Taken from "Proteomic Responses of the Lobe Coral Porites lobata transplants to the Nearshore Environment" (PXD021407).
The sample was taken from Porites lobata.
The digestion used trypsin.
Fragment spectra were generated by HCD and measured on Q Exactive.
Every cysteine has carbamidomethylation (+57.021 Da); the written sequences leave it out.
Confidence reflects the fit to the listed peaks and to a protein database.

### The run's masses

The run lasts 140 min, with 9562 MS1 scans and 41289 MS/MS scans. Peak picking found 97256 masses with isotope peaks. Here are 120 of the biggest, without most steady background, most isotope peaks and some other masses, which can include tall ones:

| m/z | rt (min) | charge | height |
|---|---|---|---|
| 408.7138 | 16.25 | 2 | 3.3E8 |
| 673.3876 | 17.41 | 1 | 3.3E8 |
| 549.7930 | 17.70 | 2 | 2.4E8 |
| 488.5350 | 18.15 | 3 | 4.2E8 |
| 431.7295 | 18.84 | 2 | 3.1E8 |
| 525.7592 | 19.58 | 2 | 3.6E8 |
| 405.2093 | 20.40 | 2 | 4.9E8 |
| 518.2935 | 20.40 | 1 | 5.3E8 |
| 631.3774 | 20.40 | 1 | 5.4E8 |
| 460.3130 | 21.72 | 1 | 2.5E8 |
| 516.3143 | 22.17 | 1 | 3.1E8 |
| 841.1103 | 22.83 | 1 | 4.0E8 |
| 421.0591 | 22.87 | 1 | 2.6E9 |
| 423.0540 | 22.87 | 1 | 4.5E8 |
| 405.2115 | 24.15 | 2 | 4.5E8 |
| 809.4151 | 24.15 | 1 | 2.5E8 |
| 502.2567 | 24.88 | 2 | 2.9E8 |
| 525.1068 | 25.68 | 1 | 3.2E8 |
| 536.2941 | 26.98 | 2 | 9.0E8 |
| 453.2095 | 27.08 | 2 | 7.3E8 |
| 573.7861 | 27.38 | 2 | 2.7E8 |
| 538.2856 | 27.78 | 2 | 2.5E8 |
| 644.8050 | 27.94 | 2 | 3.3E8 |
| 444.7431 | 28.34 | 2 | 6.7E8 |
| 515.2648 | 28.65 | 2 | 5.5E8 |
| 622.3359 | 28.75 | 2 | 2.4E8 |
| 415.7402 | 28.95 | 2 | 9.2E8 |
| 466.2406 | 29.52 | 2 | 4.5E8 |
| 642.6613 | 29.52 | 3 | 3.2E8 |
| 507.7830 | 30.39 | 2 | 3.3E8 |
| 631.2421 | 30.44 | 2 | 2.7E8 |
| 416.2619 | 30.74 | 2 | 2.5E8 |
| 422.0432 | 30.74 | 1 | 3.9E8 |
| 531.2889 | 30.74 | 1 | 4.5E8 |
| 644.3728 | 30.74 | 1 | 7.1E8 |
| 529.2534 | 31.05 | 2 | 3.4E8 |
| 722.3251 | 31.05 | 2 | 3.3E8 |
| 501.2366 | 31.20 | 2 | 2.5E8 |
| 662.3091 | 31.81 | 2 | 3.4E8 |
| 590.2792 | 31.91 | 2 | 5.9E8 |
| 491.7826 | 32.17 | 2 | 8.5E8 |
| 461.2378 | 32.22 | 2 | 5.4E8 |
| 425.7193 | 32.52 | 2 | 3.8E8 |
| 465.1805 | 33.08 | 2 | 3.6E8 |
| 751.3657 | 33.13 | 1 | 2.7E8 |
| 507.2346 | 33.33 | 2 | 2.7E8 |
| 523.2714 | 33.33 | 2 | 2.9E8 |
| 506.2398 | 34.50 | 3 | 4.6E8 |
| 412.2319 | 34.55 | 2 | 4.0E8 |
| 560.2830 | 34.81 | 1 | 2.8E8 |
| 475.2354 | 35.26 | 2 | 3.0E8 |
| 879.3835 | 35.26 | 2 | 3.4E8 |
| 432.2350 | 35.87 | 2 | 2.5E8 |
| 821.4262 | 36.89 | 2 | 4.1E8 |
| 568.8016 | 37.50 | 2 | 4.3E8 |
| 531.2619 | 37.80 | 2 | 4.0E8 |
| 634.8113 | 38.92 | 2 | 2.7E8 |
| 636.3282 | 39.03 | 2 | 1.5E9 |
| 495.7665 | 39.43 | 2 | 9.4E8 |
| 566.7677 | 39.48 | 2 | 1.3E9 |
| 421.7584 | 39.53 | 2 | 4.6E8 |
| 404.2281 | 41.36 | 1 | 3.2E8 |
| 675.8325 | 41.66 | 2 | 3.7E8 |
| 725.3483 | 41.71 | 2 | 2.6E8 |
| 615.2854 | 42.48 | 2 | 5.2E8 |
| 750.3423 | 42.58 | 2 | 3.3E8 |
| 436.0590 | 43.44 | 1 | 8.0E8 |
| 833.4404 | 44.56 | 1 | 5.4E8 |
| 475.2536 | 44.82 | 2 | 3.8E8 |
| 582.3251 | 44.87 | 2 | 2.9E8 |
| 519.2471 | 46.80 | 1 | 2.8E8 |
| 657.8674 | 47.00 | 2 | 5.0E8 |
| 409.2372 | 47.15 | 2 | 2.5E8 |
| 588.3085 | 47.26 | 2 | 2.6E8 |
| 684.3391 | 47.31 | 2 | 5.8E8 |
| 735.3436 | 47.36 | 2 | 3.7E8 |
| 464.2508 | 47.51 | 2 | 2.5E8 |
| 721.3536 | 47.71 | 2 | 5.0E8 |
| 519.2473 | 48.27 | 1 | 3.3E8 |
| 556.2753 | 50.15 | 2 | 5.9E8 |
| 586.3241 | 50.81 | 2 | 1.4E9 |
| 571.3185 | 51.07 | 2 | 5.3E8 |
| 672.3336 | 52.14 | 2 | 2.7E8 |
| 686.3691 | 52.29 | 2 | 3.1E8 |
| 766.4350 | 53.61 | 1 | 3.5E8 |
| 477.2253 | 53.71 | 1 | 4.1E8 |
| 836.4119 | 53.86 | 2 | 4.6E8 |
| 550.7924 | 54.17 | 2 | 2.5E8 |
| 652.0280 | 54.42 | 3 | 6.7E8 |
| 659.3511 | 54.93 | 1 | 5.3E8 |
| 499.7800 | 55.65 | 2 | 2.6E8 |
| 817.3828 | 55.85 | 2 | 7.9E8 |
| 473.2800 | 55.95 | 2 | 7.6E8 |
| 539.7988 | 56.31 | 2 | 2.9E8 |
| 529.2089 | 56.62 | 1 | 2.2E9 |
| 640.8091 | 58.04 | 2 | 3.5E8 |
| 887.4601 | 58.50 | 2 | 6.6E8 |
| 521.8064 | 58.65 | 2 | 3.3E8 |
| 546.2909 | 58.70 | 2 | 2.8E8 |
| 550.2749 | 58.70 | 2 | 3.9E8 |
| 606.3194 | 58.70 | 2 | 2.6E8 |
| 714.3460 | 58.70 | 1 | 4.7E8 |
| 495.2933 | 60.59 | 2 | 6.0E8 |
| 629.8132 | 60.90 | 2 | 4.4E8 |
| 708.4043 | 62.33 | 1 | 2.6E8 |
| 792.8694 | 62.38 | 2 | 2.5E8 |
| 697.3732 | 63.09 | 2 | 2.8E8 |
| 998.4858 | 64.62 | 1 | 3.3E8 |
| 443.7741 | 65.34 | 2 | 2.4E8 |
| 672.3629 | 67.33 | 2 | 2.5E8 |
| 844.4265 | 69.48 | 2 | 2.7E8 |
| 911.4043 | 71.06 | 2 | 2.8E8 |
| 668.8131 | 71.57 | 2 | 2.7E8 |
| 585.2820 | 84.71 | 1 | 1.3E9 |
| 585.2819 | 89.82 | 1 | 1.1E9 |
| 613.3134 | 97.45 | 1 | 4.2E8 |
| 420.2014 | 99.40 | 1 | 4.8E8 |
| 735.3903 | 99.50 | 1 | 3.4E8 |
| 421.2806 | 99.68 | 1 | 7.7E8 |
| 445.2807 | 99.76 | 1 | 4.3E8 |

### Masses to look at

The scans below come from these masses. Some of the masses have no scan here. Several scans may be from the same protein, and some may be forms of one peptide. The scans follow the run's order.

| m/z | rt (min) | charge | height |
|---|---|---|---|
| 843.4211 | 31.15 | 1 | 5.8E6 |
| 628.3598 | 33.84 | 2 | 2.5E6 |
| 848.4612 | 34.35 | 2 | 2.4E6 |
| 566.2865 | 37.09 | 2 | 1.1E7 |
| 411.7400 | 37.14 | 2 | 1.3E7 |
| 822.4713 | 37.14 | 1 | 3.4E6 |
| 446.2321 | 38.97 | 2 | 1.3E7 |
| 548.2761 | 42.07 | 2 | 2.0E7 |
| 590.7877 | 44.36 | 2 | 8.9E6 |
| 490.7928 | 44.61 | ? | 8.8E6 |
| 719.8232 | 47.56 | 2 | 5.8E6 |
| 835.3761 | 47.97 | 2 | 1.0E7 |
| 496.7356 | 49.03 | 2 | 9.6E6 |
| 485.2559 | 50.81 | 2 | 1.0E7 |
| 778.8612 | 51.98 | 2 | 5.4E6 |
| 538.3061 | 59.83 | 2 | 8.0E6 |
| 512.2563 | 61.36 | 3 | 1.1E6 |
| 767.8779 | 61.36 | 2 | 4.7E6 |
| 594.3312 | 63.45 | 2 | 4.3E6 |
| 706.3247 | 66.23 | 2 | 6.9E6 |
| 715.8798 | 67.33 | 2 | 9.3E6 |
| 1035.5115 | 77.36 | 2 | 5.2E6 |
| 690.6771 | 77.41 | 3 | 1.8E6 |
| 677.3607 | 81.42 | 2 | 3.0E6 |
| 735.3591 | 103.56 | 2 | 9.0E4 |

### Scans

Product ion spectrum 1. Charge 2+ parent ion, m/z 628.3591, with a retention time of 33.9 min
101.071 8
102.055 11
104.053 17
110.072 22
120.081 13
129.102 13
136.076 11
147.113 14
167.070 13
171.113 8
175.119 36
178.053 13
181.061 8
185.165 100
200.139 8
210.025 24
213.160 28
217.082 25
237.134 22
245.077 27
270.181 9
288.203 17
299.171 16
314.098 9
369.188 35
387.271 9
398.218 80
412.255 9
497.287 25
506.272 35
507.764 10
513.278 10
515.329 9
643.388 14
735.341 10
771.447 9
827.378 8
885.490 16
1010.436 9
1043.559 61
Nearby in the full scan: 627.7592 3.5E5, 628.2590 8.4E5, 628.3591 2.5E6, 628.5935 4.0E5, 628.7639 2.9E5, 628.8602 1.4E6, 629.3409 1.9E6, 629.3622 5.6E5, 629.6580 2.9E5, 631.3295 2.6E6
Candidate: VIGTNQQQVIR (very strong)
Explained peaks: {"101.071": "immonium Q", "175.119": "y1", "185.165": "a2", "213.160": "b2", "270.181": "b3", "288.203": "y2", "387.271": "y3", "513.278": "y9-H2O++", "515.329": "y4", "643.388": "y5", "771.447": "y6", "885.490": "y7", "1043.559": "y9"}

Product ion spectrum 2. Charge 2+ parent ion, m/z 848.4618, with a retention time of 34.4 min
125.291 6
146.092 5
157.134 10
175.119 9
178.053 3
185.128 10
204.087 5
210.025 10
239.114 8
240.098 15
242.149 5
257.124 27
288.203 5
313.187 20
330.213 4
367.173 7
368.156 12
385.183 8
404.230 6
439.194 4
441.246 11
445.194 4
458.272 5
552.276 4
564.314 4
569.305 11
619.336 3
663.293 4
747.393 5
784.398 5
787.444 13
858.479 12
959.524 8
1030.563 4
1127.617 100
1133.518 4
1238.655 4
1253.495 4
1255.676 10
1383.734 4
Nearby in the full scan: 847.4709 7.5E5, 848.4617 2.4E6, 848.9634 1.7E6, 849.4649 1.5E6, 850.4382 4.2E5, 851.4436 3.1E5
Candidate: AIQQQPATAGNTQVIR (very strong)
Explained peaks: {"157.134": "a2", "175.119": "y1", "185.128": "b2", "242.149": "int IQ", "257.124": "int QQ", "288.203": "y2", "313.187": "b3", "385.183": "int QQQ", "441.246": "b4", "552.276": "b5-NH3", "564.314": "y11++", "569.305": "b5", "619.336": "y12-H2O++", "747.393": "y14-H2O++", "787.444": "y7", "858.479": "y8", "959.524": "y9", "1030.563": "y10", "1127.617": "y11", "1238.655": "y12-NH3", "1255.676": "y12", "1383.734": "y13"}

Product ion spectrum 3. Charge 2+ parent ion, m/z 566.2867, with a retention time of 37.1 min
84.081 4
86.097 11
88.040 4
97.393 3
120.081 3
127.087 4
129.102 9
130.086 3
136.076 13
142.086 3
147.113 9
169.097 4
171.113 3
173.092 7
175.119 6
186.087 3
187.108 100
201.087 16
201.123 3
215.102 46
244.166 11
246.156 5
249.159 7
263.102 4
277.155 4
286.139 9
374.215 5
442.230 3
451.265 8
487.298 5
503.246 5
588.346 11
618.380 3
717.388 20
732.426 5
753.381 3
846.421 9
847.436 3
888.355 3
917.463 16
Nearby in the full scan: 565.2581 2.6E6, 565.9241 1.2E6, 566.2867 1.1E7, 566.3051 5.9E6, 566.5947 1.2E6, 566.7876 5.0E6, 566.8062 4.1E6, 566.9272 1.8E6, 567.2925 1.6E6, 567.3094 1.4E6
Candidate: DVAEETLQAR (very strong)
Explained peaks: {"86.097": "immonium L/I", "88.040": "a1", "171.113": "int VA", "173.092": "int AE-CO", "175.119": "y1", "187.108": "a2", "201.087": "int AE", "215.102": "b2", "246.156": "y2", "286.139": "b3", "374.215": "y3", "487.298": "y4", "588.346": "y5", "717.388": "y6", "917.463": "y8"}

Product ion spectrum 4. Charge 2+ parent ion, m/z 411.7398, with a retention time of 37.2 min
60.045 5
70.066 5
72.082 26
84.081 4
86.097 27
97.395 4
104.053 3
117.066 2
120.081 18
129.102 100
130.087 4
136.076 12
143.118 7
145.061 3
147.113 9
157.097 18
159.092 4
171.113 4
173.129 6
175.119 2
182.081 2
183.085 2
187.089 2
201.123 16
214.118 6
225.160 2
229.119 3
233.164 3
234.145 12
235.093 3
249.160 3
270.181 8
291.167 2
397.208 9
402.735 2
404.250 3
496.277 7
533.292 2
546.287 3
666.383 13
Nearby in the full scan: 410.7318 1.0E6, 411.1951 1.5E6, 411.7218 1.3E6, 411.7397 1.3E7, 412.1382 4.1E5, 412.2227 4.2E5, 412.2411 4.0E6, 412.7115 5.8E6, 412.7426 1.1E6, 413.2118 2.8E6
Candidate: GVGLVYSK (very strong)
Explained peaks: {"60.045": "immonium S", "72.082": "immonium V", "84.081": "immonium K-NH3", "86.097": "immonium L/I", "129.102": "a2", "130.087": "y1-NH3", "136.076": "immonium Y", "143.118": "int GL-CO", "147.113": "y1", "157.097": "b2", "171.113": "int GL", "214.118": "b3", "234.145": "y2", "270.181": "int VGL", "397.208": "y3", "402.735": "parent-H2O++", "496.277": "y4", "666.383": "y6"}

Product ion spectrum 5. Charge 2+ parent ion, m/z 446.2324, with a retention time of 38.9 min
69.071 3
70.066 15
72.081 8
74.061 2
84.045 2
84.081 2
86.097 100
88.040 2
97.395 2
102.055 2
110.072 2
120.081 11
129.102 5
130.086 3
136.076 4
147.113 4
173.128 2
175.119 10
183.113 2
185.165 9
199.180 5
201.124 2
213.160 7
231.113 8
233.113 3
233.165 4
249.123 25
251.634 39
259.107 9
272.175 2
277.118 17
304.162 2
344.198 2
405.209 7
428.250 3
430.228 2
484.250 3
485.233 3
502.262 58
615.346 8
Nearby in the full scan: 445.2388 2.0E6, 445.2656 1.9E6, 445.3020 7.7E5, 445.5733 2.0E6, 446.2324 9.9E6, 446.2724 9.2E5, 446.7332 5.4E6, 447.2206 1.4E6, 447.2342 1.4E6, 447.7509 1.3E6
Candidate: EFIPTER (very strong)
Explained peaks: {"70.066": "immonium P", "74.061": "immonium T", "84.045": "immonium E-H2O", "86.097": "immonium L/I", "102.055": "a1", "120.081": "immonium F", "175.119": "y1", "249.123": "a2", "251.634": "y4++", "259.107": "b2-H2O", "277.118": "b2", "304.162": "y2", "405.209": "y3", "484.250": "y4-H2O", "485.233": "y4-NH3", "502.262": "y4", "615.346": "y5"}

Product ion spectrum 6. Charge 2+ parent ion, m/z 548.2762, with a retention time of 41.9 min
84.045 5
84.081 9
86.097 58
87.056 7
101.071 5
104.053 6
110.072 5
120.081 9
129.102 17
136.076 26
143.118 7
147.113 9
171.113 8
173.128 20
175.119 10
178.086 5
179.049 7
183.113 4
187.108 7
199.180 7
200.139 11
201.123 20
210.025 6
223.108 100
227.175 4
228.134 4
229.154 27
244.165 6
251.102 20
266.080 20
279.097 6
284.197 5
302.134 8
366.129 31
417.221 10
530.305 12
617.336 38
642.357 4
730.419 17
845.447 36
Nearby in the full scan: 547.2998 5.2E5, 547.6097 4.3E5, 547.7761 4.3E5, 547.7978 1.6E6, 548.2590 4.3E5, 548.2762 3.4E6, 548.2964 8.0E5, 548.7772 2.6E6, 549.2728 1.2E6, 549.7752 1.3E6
Candidate: SYDLSIQNR (very strong)
Explained peaks: {"84.045": "immonium Q-NH3", "86.097": "immonium L/I", "87.056": "immonium N", "101.071": "immonium Q", "136.076": "immonium Y", "173.128": "int LS-CO", "175.119": "y1", "183.113": "int LS-H2O", "201.123": "int LS", "223.108": "a2", "251.102": "b2", "279.097": "int YD", "366.129": "b3", "417.221": "y3", "530.305": "y4", "617.336": "y5", "730.419": "y6", "845.447": "y7"}

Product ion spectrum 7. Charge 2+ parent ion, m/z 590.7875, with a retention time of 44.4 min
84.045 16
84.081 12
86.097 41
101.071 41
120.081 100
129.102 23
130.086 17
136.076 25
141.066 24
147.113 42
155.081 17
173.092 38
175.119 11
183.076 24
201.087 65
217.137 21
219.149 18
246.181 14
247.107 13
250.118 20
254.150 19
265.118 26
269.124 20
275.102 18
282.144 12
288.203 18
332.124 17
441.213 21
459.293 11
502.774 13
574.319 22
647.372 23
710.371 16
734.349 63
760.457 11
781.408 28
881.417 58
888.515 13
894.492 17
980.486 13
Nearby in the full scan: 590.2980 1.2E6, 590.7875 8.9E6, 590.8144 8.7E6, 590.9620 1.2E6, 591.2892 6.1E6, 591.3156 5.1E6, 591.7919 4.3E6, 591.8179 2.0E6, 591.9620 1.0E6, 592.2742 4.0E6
Candidate: EAVFCDNVVK (very strong)
Explained peaks: {"84.045": "immonium E-H2O", "84.081": "immonium K-NH3", "120.081": "immonium F", "129.102": "y1-H2O", "130.086": "y1-NH3", "147.113": "y1", "173.092": "a2", "183.076": "b2-H2O", "201.087": "b2", "246.181": "y2", "282.144": "b3-H2O", "441.213": "y7++", "459.293": "y4", "574.319": "y5", "734.349": "y6", "881.417": "y7", "980.486": "y8"}

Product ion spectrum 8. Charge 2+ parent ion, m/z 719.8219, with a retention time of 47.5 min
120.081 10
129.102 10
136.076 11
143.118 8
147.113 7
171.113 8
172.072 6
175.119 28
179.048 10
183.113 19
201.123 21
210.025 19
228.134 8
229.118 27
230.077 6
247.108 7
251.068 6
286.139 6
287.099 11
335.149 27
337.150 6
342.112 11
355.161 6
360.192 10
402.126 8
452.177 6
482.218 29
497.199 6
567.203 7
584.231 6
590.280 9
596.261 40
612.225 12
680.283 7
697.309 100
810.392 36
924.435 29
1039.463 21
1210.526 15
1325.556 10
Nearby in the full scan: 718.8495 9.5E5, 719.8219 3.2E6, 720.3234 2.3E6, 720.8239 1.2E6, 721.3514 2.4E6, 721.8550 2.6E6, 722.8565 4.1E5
Candidate: LDGNDNLTNFCR (very strong)
Explained peaks: {"120.081": "immonium F", "172.072": "int GN", "175.119": "y1", "201.123": "a2", "228.134": "int NL", "229.118": "b2", "230.077": "int ND", "286.139": "b3", "287.099": "int DGN", "335.149": "y2", "402.126": "int DGND", "482.218": "y3", "497.199": "b5-H2O", "596.261": "y4", "612.225": "b6-NH3", "680.283": "y5-NH3", "697.309": "y5", "810.392": "y6", "924.435": "y7", "1039.463": "y8", "1210.526": "y10", "1325.556": "y11"}

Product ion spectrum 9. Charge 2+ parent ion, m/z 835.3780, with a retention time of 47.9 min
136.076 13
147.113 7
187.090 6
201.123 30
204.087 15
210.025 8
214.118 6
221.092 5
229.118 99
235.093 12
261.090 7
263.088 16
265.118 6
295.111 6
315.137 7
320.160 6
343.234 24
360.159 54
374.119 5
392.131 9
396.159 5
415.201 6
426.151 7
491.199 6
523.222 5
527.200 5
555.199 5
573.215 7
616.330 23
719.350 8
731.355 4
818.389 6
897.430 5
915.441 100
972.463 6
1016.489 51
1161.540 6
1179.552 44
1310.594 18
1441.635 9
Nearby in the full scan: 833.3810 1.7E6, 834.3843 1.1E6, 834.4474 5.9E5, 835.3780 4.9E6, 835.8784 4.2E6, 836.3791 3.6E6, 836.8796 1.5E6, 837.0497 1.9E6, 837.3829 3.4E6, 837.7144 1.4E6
Candidate: VEMMYTPSDGSEPVK (very strong)
Explained peaks: {"136.076": "immonium Y", "147.113": "y1", "201.123": "a2", "229.118": "b2", "235.093": "int MM-CO", "261.090": "int EM", "263.088": "int MM", "265.118": "int YT", "295.111": "int MY", "343.234": "y3", "360.159": "b3", "374.119": "int EMM-H2O", "392.131": "int EMM", "396.159": "int MYT", "426.151": "int MMY", "491.199": "b4", "527.200": "int MMYT", "573.215": "int PSDGSE", "616.330": "y6", "731.355": "y7", "818.389": "y8", "897.430": "y9-H2O", "915.441": "y9", "1016.489": "y10", "1161.540": "y11-H2O", "1179.552": "y11", "1310.594": "y12", "1441.635": "y13"}

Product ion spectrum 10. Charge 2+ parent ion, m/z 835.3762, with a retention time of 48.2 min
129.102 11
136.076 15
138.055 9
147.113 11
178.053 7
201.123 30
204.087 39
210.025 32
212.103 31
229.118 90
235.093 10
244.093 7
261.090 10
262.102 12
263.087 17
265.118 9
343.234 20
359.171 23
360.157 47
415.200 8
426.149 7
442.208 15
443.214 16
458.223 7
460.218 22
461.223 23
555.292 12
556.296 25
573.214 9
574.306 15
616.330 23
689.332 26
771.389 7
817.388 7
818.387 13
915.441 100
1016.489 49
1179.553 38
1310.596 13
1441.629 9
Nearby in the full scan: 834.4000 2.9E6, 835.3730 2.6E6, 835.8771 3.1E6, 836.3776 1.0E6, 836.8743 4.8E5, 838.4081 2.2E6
The same precursor as scan 9 and at about the same time. Recurring here: scan 9's y3, y6, y8, y9, y10, y11, y12 and y13.
Candidate: VEMMYTPSDGSEPVK (very strong)
Explained peaks: {"129.102": "y1-H2O", "136.076": "immonium Y", "147.113": "y1", "201.123": "a2", "229.118": "b2", "235.093": "int MM-CO", "261.090": "int EM", "263.087": "int MM", "265.118": "int YT", "343.234": "y3", "360.157": "b3", "426.149": "int MMY", "458.223": "y9++", "573.214": "int PSDGSE", "616.330": "y6", "818.387": "y8", "915.441": "y9", "1016.489": "y10", "1179.553": "y11", "1310.596": "y12", "1441.629": "y13"}

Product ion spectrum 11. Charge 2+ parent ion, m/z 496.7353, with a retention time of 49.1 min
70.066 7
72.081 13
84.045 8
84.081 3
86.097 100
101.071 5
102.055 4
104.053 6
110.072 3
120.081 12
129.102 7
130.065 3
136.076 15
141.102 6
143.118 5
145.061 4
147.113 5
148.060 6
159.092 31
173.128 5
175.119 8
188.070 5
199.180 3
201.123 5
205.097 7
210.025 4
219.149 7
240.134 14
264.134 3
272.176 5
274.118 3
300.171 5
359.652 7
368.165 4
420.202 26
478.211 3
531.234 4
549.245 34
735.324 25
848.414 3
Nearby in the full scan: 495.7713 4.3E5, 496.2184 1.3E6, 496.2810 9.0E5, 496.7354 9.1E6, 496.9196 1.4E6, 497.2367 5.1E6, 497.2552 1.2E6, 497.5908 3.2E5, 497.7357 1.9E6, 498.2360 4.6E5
Candidate: GSLWEGGMR (very strong)
Explained peaks: {"84.045": "immonium E-H2O", "86.097": "immonium L/I", "102.055": "immonium E", "104.053": "immonium M", "145.061": "b2", "159.092": "immonium W", "173.128": "int SL-CO", "175.119": "y1", "201.123": "int SL", "240.134": "b3-H2O", "272.176": "int LW-CO", "300.171": "int LW", "359.652": "y6-NH3++", "368.165": "y6++", "420.202": "y4", "531.234": "y5-H2O", "549.245": "y5", "735.324": "y6", "848.414": "y7"}

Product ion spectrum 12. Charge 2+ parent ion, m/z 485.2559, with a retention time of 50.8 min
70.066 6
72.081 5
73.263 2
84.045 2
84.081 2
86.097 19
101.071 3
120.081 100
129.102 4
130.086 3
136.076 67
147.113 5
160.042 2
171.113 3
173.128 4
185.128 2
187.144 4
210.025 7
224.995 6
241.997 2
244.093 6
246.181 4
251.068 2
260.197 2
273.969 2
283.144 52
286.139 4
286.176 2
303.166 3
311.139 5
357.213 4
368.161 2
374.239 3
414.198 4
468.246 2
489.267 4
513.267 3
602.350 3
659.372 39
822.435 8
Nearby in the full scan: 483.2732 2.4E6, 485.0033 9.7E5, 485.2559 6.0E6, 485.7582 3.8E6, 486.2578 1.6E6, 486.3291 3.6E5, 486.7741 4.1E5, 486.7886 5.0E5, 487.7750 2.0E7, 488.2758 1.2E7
Candidate: FYGLDQVK (very strong)
Explained peaks: {"72.081": "immonium V", "84.045": "immonium Q-NH3", "84.081": "immonium K-NH3", "86.097": "immonium L/I", "101.071": "immonium Q", "120.081": "immonium F", "129.102": "y1-H2O", "130.086": "y1-NH3", "136.076": "immonium Y", "147.113": "y1", "171.113": "int GL", "244.093": "int DQ", "246.181": "y2", "283.144": "a2", "286.139": "int GLD", "311.139": "b2", "357.213": "y3-NH3", "368.161": "b3", "374.239": "y3", "414.198": "int GLDQ", "489.267": "y4", "602.350": "y5", "659.372": "y6", "822.435": "y7"}

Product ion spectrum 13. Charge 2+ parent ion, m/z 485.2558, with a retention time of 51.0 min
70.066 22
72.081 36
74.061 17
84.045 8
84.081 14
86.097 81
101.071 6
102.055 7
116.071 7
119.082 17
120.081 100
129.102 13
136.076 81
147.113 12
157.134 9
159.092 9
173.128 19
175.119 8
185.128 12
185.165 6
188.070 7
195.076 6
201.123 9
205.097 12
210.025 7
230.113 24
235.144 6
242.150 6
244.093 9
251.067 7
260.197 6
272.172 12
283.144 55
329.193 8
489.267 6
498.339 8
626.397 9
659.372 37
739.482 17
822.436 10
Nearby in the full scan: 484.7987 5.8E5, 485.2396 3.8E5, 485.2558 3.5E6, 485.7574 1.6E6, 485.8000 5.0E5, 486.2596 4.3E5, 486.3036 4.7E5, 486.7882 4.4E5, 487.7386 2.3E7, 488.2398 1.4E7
Same precursor as scan 12 and at about the same time. The peaks in common include that scan's y1, y4, y6 and y7.
Candidate: FYGLDQVK (very strong)
Explained peaks: {"72.081": "immonium V", "84.045": "immonium Q-NH3", "84.081": "immonium K-NH3", "86.097": "immonium L/I", "101.071": "immonium Q", "120.081": "immonium F", "129.102": "y1-H2O", "136.076": "immonium Y", "147.113": "y1", "244.093": "int DQ", "283.144": "a2", "489.267": "y4", "659.372": "y6", "822.436": "y7"}

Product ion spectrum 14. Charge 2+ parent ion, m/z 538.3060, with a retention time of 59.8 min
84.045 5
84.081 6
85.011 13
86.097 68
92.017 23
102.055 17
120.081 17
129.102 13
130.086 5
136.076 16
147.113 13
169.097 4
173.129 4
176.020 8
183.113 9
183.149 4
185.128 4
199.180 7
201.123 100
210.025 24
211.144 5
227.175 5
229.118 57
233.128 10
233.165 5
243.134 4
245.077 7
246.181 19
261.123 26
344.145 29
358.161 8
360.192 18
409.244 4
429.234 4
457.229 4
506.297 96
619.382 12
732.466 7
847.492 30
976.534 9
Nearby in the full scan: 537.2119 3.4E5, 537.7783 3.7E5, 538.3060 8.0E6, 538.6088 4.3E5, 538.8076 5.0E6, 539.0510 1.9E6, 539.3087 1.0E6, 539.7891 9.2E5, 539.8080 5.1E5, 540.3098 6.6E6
Candidate: VEDLIPYVK (very strong)
Explained peaks: {"84.045": "immonium E-H2O", "84.081": "immonium K-NH3", "86.097": "immonium L/I", "102.055": "immonium E", "129.102": "y1-H2O", "130.086": "y1-NH3", "136.076": "immonium Y", "147.113": "y1", "183.149": "int IP-CO", "199.180": "int LI-CO", "201.123": "a2", "211.144": "int IP", "227.175": "int LI", "229.118": "b2", "233.128": "int PY-CO", "245.077": "int ED", "246.181": "y2", "261.123": "int PY", "344.145": "b3", "358.161": "int EDL", "360.192": "int PYV", "409.244": "y3", "429.234": "a4", "457.229": "b4", "506.297": "y4", "619.382": "y5", "732.466": "y6", "847.492": "y7", "976.534": "y8"}

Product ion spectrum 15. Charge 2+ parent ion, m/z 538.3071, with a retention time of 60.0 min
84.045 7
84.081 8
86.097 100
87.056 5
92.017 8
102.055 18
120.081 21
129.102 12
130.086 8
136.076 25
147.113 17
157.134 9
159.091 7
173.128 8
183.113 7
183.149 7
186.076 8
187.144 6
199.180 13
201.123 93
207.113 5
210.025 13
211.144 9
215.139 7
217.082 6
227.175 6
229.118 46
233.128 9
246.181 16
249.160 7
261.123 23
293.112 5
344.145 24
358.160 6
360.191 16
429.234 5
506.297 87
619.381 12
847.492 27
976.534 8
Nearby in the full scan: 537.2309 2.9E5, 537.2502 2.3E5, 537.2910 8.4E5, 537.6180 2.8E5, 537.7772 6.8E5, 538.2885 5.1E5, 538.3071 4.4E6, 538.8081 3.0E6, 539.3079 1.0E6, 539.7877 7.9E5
The same precursor as scan 14 and at about the same time. Recurring here: scan 14's b2, b3, y1, y2, y4, y5, y7 and y8.
Candidate: VEDLIPYVK (very strong)
Explained peaks: {"84.045": "immonium E-H2O", "84.081": "immonium K-NH3", "86.097": "immonium L/I", "102.055": "immonium E", "129.102": "y1-H2O", "130.086": "y1-NH3", "136.076": "immonium Y", "147.113": "y1", "183.149": "int IP-CO", "199.180": "int LI-CO", "201.123": "a2", "211.144": "int IP", "227.175": "int LI", "229.118": "b2", "233.128": "int PY-CO", "246.181": "y2", "261.123": "int PY", "344.145": "b3", "358.160": "int EDL", "360.191": "int PYV", "506.297": "y4", "619.381": "y5", "847.492": "y7", "976.534": "y8"}

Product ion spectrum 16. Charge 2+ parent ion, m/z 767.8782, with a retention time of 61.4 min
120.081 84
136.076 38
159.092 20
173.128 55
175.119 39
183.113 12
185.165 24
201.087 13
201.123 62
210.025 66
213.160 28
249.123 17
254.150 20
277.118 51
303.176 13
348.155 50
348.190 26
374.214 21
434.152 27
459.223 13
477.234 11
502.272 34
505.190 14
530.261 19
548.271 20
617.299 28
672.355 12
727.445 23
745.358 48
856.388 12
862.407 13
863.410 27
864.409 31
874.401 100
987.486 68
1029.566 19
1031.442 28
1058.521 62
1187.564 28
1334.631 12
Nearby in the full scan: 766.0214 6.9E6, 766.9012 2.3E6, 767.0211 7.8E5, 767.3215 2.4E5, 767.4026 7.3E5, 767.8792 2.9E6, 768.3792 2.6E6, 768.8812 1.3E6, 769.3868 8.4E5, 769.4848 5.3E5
Candidate: SLFEAIEQDQAQR (very strong)
Explained peaks: {"120.081": "immonium F", "173.128": "a2", "175.119": "y1", "183.113": "b2-H2O", "201.087": "int EA", "201.123": "b2", "249.123": "int FE-CO", "277.118": "int FE", "303.176": "y2", "348.155": "int FEA", "348.190": "b3", "374.214": "y3", "459.223": "b4-H2O", "477.234": "b4", "502.272": "y4", "530.261": "b5-H2O", "548.271": "b5", "617.299": "y5", "745.358": "y6", "856.388": "y7-H2O", "874.401": "y7", "987.486": "y8", "1058.521": "y9", "1187.564": "y10", "1334.631": "y11"}

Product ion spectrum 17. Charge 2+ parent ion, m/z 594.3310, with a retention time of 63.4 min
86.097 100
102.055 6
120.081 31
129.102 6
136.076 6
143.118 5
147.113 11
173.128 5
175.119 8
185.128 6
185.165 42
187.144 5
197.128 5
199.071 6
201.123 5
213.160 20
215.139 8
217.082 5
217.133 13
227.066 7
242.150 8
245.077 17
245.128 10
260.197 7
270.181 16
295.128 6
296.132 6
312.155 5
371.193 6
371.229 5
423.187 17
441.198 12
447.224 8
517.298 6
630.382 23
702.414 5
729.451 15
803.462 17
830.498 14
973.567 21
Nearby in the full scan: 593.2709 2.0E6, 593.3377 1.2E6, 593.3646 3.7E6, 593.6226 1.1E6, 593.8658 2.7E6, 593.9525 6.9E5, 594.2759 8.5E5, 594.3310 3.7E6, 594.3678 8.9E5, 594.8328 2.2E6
Candidate: EDLTVLQELK (very strong)
Explained peaks: {"86.097": "immonium L/I", "102.055": "a1", "129.102": "y1-H2O", "147.113": "y1", "173.128": "int TV-CO", "185.165": "int VL-CO", "187.144": "int LT-CO", "197.128": "int LT-H2O", "201.123": "int TV", "213.160": "int VL", "215.139": "int LT", "217.082": "a2", "227.066": "b2-H2O", "242.150": "int LQ", "245.077": "b2", "260.197": "y2", "371.193": "int LQE", "371.229": "y3-H2O", "441.198": "b4-H2O", "517.298": "y4", "630.382": "y5", "729.451": "y6", "830.498": "y7"}

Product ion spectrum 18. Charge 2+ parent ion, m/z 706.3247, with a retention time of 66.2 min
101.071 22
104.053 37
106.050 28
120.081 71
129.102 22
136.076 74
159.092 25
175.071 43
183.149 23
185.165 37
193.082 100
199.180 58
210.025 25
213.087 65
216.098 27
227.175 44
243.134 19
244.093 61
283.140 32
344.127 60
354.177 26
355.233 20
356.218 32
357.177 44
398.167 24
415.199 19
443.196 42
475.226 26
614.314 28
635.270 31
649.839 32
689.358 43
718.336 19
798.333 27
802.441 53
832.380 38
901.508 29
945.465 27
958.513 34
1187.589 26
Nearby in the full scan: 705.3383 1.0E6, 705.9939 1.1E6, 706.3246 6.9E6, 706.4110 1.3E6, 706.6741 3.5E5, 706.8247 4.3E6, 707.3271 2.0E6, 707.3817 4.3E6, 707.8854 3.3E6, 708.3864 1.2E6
Candidate: NELSGIYPDMVSS (very strong)
Explained peaks: {"104.053": "immonium M", "106.050": "y1", "136.076": "immonium Y", "175.071": "y2-H2O", "193.082": "y2", "216.098": "a2", "244.093": "b2", "344.127": "int PDM", "357.177": "b3", "443.196": "int PDMV", "614.314": "b6", "635.270": "y6", "798.333": "y7"}

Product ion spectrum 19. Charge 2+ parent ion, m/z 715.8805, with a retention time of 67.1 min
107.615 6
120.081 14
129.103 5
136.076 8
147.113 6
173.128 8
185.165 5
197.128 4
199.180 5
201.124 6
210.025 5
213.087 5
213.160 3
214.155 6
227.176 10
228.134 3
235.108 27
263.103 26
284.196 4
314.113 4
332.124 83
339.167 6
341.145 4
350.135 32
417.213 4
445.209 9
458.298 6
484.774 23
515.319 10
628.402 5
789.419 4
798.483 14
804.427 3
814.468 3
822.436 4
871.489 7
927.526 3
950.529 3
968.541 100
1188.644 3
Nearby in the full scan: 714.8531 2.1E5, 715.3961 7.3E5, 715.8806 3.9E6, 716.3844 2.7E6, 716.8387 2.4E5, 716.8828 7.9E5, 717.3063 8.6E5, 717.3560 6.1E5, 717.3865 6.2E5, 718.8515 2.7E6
Candidate: DFSIPGGELGPTLK (very strong)
Explained peaks: {"120.081": "immonium F", "129.103": "y1-H2O", "147.113": "y1", "173.128": "int SI-CO", "201.124": "int SI", "235.108": "a2", "263.103": "b2", "332.124": "b3-H2O", "341.145": "int PGGE", "350.135": "b3", "445.209": "b4-H2O", "458.298": "y4", "484.774": "y10++", "515.319": "y5", "628.402": "y6", "814.468": "y8", "871.489": "y9", "950.529": "y10-H2O", "968.541": "y10"}

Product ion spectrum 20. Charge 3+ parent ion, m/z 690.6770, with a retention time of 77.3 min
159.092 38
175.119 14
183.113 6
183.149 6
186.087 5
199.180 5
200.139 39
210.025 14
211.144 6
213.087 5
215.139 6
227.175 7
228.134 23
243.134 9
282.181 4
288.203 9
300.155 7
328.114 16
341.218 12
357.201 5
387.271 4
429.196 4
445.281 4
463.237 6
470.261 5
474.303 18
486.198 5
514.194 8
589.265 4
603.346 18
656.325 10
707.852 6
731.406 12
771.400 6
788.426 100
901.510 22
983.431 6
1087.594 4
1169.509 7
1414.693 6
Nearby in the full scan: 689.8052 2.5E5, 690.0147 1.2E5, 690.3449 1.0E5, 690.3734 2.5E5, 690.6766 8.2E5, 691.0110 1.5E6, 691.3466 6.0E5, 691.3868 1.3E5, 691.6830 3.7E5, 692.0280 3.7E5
Candidate: NILEGEPDDWLGQESVLR (very strong)
Explained peaks: {"159.092": "immonium W", "175.119": "y1", "186.087": "int GQ", "199.180": "int IL-CO", "200.139": "a2", "213.087": "int PD", "215.139": "int LE-CO", "227.175": "int IL", "228.134": "b2", "243.134": "int LE", "288.203": "y2", "300.155": "int LEG", "328.114": "int PDD", "341.218": "b3", "357.201": "y6-H2O++", "387.271": "y3", "429.196": "int LEGE", "470.261": "b4", "474.303": "y4", "514.194": "int PDDW", "603.346": "y5", "656.325": "b6", "707.852": "y12++", "731.406": "y6", "771.400": "y7-NH3", "788.426": "y7", "901.510": "y8", "983.431": "b9", "1087.594": "y9", "1169.509": "b10", "1414.693": "y12"}

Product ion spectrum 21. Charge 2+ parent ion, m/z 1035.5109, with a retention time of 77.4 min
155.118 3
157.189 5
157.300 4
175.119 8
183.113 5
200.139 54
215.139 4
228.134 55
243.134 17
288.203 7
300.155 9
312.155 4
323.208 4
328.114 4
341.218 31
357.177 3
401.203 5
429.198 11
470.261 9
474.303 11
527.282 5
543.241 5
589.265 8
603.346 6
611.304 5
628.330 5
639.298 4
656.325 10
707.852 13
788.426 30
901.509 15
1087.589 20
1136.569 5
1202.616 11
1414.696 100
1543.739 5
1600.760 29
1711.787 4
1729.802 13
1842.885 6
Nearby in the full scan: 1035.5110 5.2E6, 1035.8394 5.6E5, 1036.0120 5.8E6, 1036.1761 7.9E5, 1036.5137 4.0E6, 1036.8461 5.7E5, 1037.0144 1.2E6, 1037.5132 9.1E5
The same neutral mass as scan 20, at another charge and at about the same time. The peaks in common include scan 20's y2, y4, y5, y7, y8, y9, y12 and y12++.
Candidate: NILEGEPDDWLGQESVLR (very strong)
Explained peaks: {"175.119": "y1", "200.139": "a2", "215.139": "int LE-CO", "228.134": "b2", "243.134": "int LE", "288.203": "y2", "300.155": "int LEG", "323.208": "b3-H2O", "328.114": "int PDD", "341.218": "b3", "429.198": "int LEGE", "470.261": "b4", "474.303": "y4", "527.282": "b5", "603.346": "y5", "628.330": "a6", "639.298": "b6-NH3", "656.325": "b6", "707.852": "y12++", "788.426": "y7", "901.509": "y8", "1087.589": "y9", "1202.616": "y10", "1414.696": "y12", "1543.739": "y13", "1600.760": "y14", "1711.787": "y15-H2O", "1729.802": "y15", "1842.885": "y16"}

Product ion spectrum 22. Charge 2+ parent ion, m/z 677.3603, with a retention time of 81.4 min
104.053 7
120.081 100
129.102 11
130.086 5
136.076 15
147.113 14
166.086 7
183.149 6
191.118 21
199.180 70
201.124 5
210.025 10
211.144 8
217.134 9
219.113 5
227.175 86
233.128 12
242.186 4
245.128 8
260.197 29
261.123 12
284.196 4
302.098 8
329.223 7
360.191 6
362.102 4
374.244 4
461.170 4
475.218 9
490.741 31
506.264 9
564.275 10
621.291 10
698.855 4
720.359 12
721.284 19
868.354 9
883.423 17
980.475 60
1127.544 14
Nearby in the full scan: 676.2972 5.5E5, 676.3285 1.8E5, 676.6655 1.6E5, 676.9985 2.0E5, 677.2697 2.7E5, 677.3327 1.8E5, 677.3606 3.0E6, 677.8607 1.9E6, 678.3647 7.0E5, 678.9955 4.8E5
Candidate: LLFPYVDMDIK (very strong)
Explained peaks: {"104.053": "immonium M", "120.081": "immonium F", "129.102": "y1-H2O", "130.086": "y1-NH3", "136.076": "immonium Y", "147.113": "y1", "199.180": "a2", "217.134": "int FP-CO", "227.175": "b2", "233.128": "int PY-CO", "242.186": "y2-H2O", "245.128": "int FP", "260.197": "y2", "261.123": "int PY", "360.191": "int PYV", "362.102": "int DMD", "374.244": "b3", "461.170": "int VDMD", "475.218": "int PYVD", "490.741": "y8++", "506.264": "y4", "564.275": "y9++", "621.291": "y5", "720.359": "y6", "721.284": "int PYVDMD", "883.423": "y7", "980.475": "y8", "1127.544": "y9"}

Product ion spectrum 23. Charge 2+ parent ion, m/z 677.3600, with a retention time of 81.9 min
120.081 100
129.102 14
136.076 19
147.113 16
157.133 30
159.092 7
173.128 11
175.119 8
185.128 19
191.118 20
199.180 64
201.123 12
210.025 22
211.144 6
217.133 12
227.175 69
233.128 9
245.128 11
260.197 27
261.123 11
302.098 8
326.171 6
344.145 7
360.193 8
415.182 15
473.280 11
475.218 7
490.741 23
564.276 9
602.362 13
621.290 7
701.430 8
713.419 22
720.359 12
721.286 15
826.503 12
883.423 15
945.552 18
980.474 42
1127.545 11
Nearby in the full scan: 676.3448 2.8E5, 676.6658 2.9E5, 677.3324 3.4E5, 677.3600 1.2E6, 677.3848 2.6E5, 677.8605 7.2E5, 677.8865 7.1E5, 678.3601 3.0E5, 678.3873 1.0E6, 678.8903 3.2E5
Same precursor as scan 22 and at about the same time. The peaks in common include scan 22's y2, y5, y6, y7, y8, y8++, y9 and y9++.
Candidate: LLFPYVDMDIK (very strong)
Explained peaks: {"120.081": "immonium F", "129.102": "y1-H2O", "136.076": "immonium Y", "147.113": "y1", "199.180": "a2", "217.133": "int FP-CO", "227.175": "b2", "233.128": "int PY-CO", "245.128": "int FP", "260.197": "y2", "261.123": "int PY", "360.193": "int PYV", "475.218": "int PYVD", "490.741": "y8++", "564.276": "y9++", "621.290": "y5", "720.359": "y6", "721.286": "int PYVDMD", "883.423": "y7", "980.474": "y8", "1127.545": "y9"}

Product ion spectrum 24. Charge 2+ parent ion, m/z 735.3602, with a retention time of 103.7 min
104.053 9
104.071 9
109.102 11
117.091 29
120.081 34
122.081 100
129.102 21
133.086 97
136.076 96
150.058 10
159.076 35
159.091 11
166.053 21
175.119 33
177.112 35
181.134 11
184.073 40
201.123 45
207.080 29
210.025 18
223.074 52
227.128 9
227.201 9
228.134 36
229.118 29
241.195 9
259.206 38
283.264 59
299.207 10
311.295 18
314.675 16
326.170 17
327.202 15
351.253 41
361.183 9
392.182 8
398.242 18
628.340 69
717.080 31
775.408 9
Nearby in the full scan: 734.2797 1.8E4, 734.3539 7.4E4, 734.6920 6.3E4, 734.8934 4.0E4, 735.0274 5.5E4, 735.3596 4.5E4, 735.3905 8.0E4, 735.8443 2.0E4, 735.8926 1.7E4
Candidate: no peptide assigned

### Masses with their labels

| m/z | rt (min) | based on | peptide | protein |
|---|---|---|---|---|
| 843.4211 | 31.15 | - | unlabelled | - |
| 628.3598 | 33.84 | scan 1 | VIGTNQQQVIR | Spondin-like TSP1 domain-containing protein (A0ABN8Q365) |
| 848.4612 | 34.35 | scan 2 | AIQQQPATAGNTQVIR | Spondin-like TSP1 domain-containing protein (A0ABN8Q365) |
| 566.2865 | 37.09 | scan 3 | DVAEETLQAR | long-chain-fatty-acid--CoA ligase (A0ABN8N6G7) |
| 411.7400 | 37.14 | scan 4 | GVGLVYSK | Sulfatase N-terminal domain-containing protein (A0ABN8PE19) |
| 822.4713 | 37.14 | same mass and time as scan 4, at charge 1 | GVGLVYSK | Sulfatase N-terminal domain-containing protein (A0ABN8PE19) |
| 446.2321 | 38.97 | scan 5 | EFIPTER | Sulfatase N-terminal domain-containing protein (A0ABN8PE19) |
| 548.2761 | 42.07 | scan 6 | SYDLSIQNR | Isocitrate dehydrogenase [NADP] (A0ABN8NCH1) |
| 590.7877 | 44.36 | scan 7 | EAVFCDNVVK | Amidohydrolase-related domain-containing protein (A0ABN8NN12) |
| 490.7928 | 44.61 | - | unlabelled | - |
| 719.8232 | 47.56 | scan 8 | LDGNDNLTNFCR | Isocitrate dehydrogenase [NADP] (A0ABN8NCH1) |
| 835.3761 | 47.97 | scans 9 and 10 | VEMMYTPSDGSEPVK | Isocitrate dehydrogenase [NADP] (A0ABN8NCH1) |
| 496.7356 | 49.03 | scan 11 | GSLWEGGMR | Sulfatase N-terminal domain-containing protein (A0ABN8PE19) |
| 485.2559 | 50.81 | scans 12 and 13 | FYGLDQVK | Amidohydrolase-related domain-containing protein (A0ABN8NN12) |
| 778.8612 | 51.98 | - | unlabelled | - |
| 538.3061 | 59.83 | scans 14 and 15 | VEDLIPYVK | Amidohydrolase-related domain-containing protein (A0ABN8NN12) |
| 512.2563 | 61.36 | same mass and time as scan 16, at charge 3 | SLFEAIEQDQAQR | 4-hydroxyphenylpyruvate dioxygenase (A0ABN8NIR4) |
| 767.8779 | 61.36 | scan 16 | SLFEAIEQDQAQR | 4-hydroxyphenylpyruvate dioxygenase (A0ABN8NIR4) |
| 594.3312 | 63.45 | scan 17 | EDLTVLQELK | 4-hydroxyphenylpyruvate dioxygenase (A0ABN8NIR4) |
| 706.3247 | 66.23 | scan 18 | NELSGIYPDMVSS | Sulfatase N-terminal domain-containing protein (A0ABN8PE19) |
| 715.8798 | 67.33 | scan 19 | DFSIPGGELGPTLK | long-chain-fatty-acid--CoA ligase (A0ABN8N6G7) |
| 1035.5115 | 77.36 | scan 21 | NILEGEPDDWLGQESVLR | Amidohydrolase-related domain-containing protein (A0ABN8NN12) |
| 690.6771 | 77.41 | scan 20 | NILEGEPDDWLGQESVLR | Amidohydrolase-related domain-containing protein (A0ABN8NN12) |
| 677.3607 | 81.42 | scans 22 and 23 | LLFPYVDMDIK | Isocitrate dehydrogenase [NADP] (A0ABN8NCH1) |
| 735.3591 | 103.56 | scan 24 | unlabelled | - |

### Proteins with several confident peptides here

- Scans 1 and 2: 2 peptides of Spondin-like TSP1 domain-containing protein (PLOB_00001658, A0ABN8Q365). These scans cover residues 635-661 of its 794 residues.
- Scans 3 and 19: 2 peptides of long-chain-fatty-acid--CoA ligase (PLOB_00001068, A0ABN8N6G7). These scans cover residues 282-291 and 710-723 of its 746 residues.
- Scans 4, 5, 11 and 18: 4 peptides of Sulfatase N-terminal domain-containing protein (PLOB_00042027, A0ABN8PE19). These scans cover residues 135-141, 302-318 and 453-465 of its 505 residues.
- Scans 6, 8, 9, 10, 22 and 23: 4 peptides of Isocitrate dehydrogenase [NADP] (PLOB_00006511, A0ABN8NCH1). These scans cover residues 18-37, 140-154 and 334-345 of its 405 residues.
- Scans 7, 12, 13, 14, 15, 20 and 21: 4 peptides of Amidohydrolase-related domain-containing protein (PLOB_00022826, A0ABN8NN12). These scans cover residues 113-130, 215-223 and 271-288 of its 288 residues.
- Scans 16 and 17: 2 peptides of 4-hydroxyphenylpyruvate dioxygenase (PLOB_00017634, A0ABN8NIR4). These scans cover residues 276-285 and 330-342 of its 346 residues.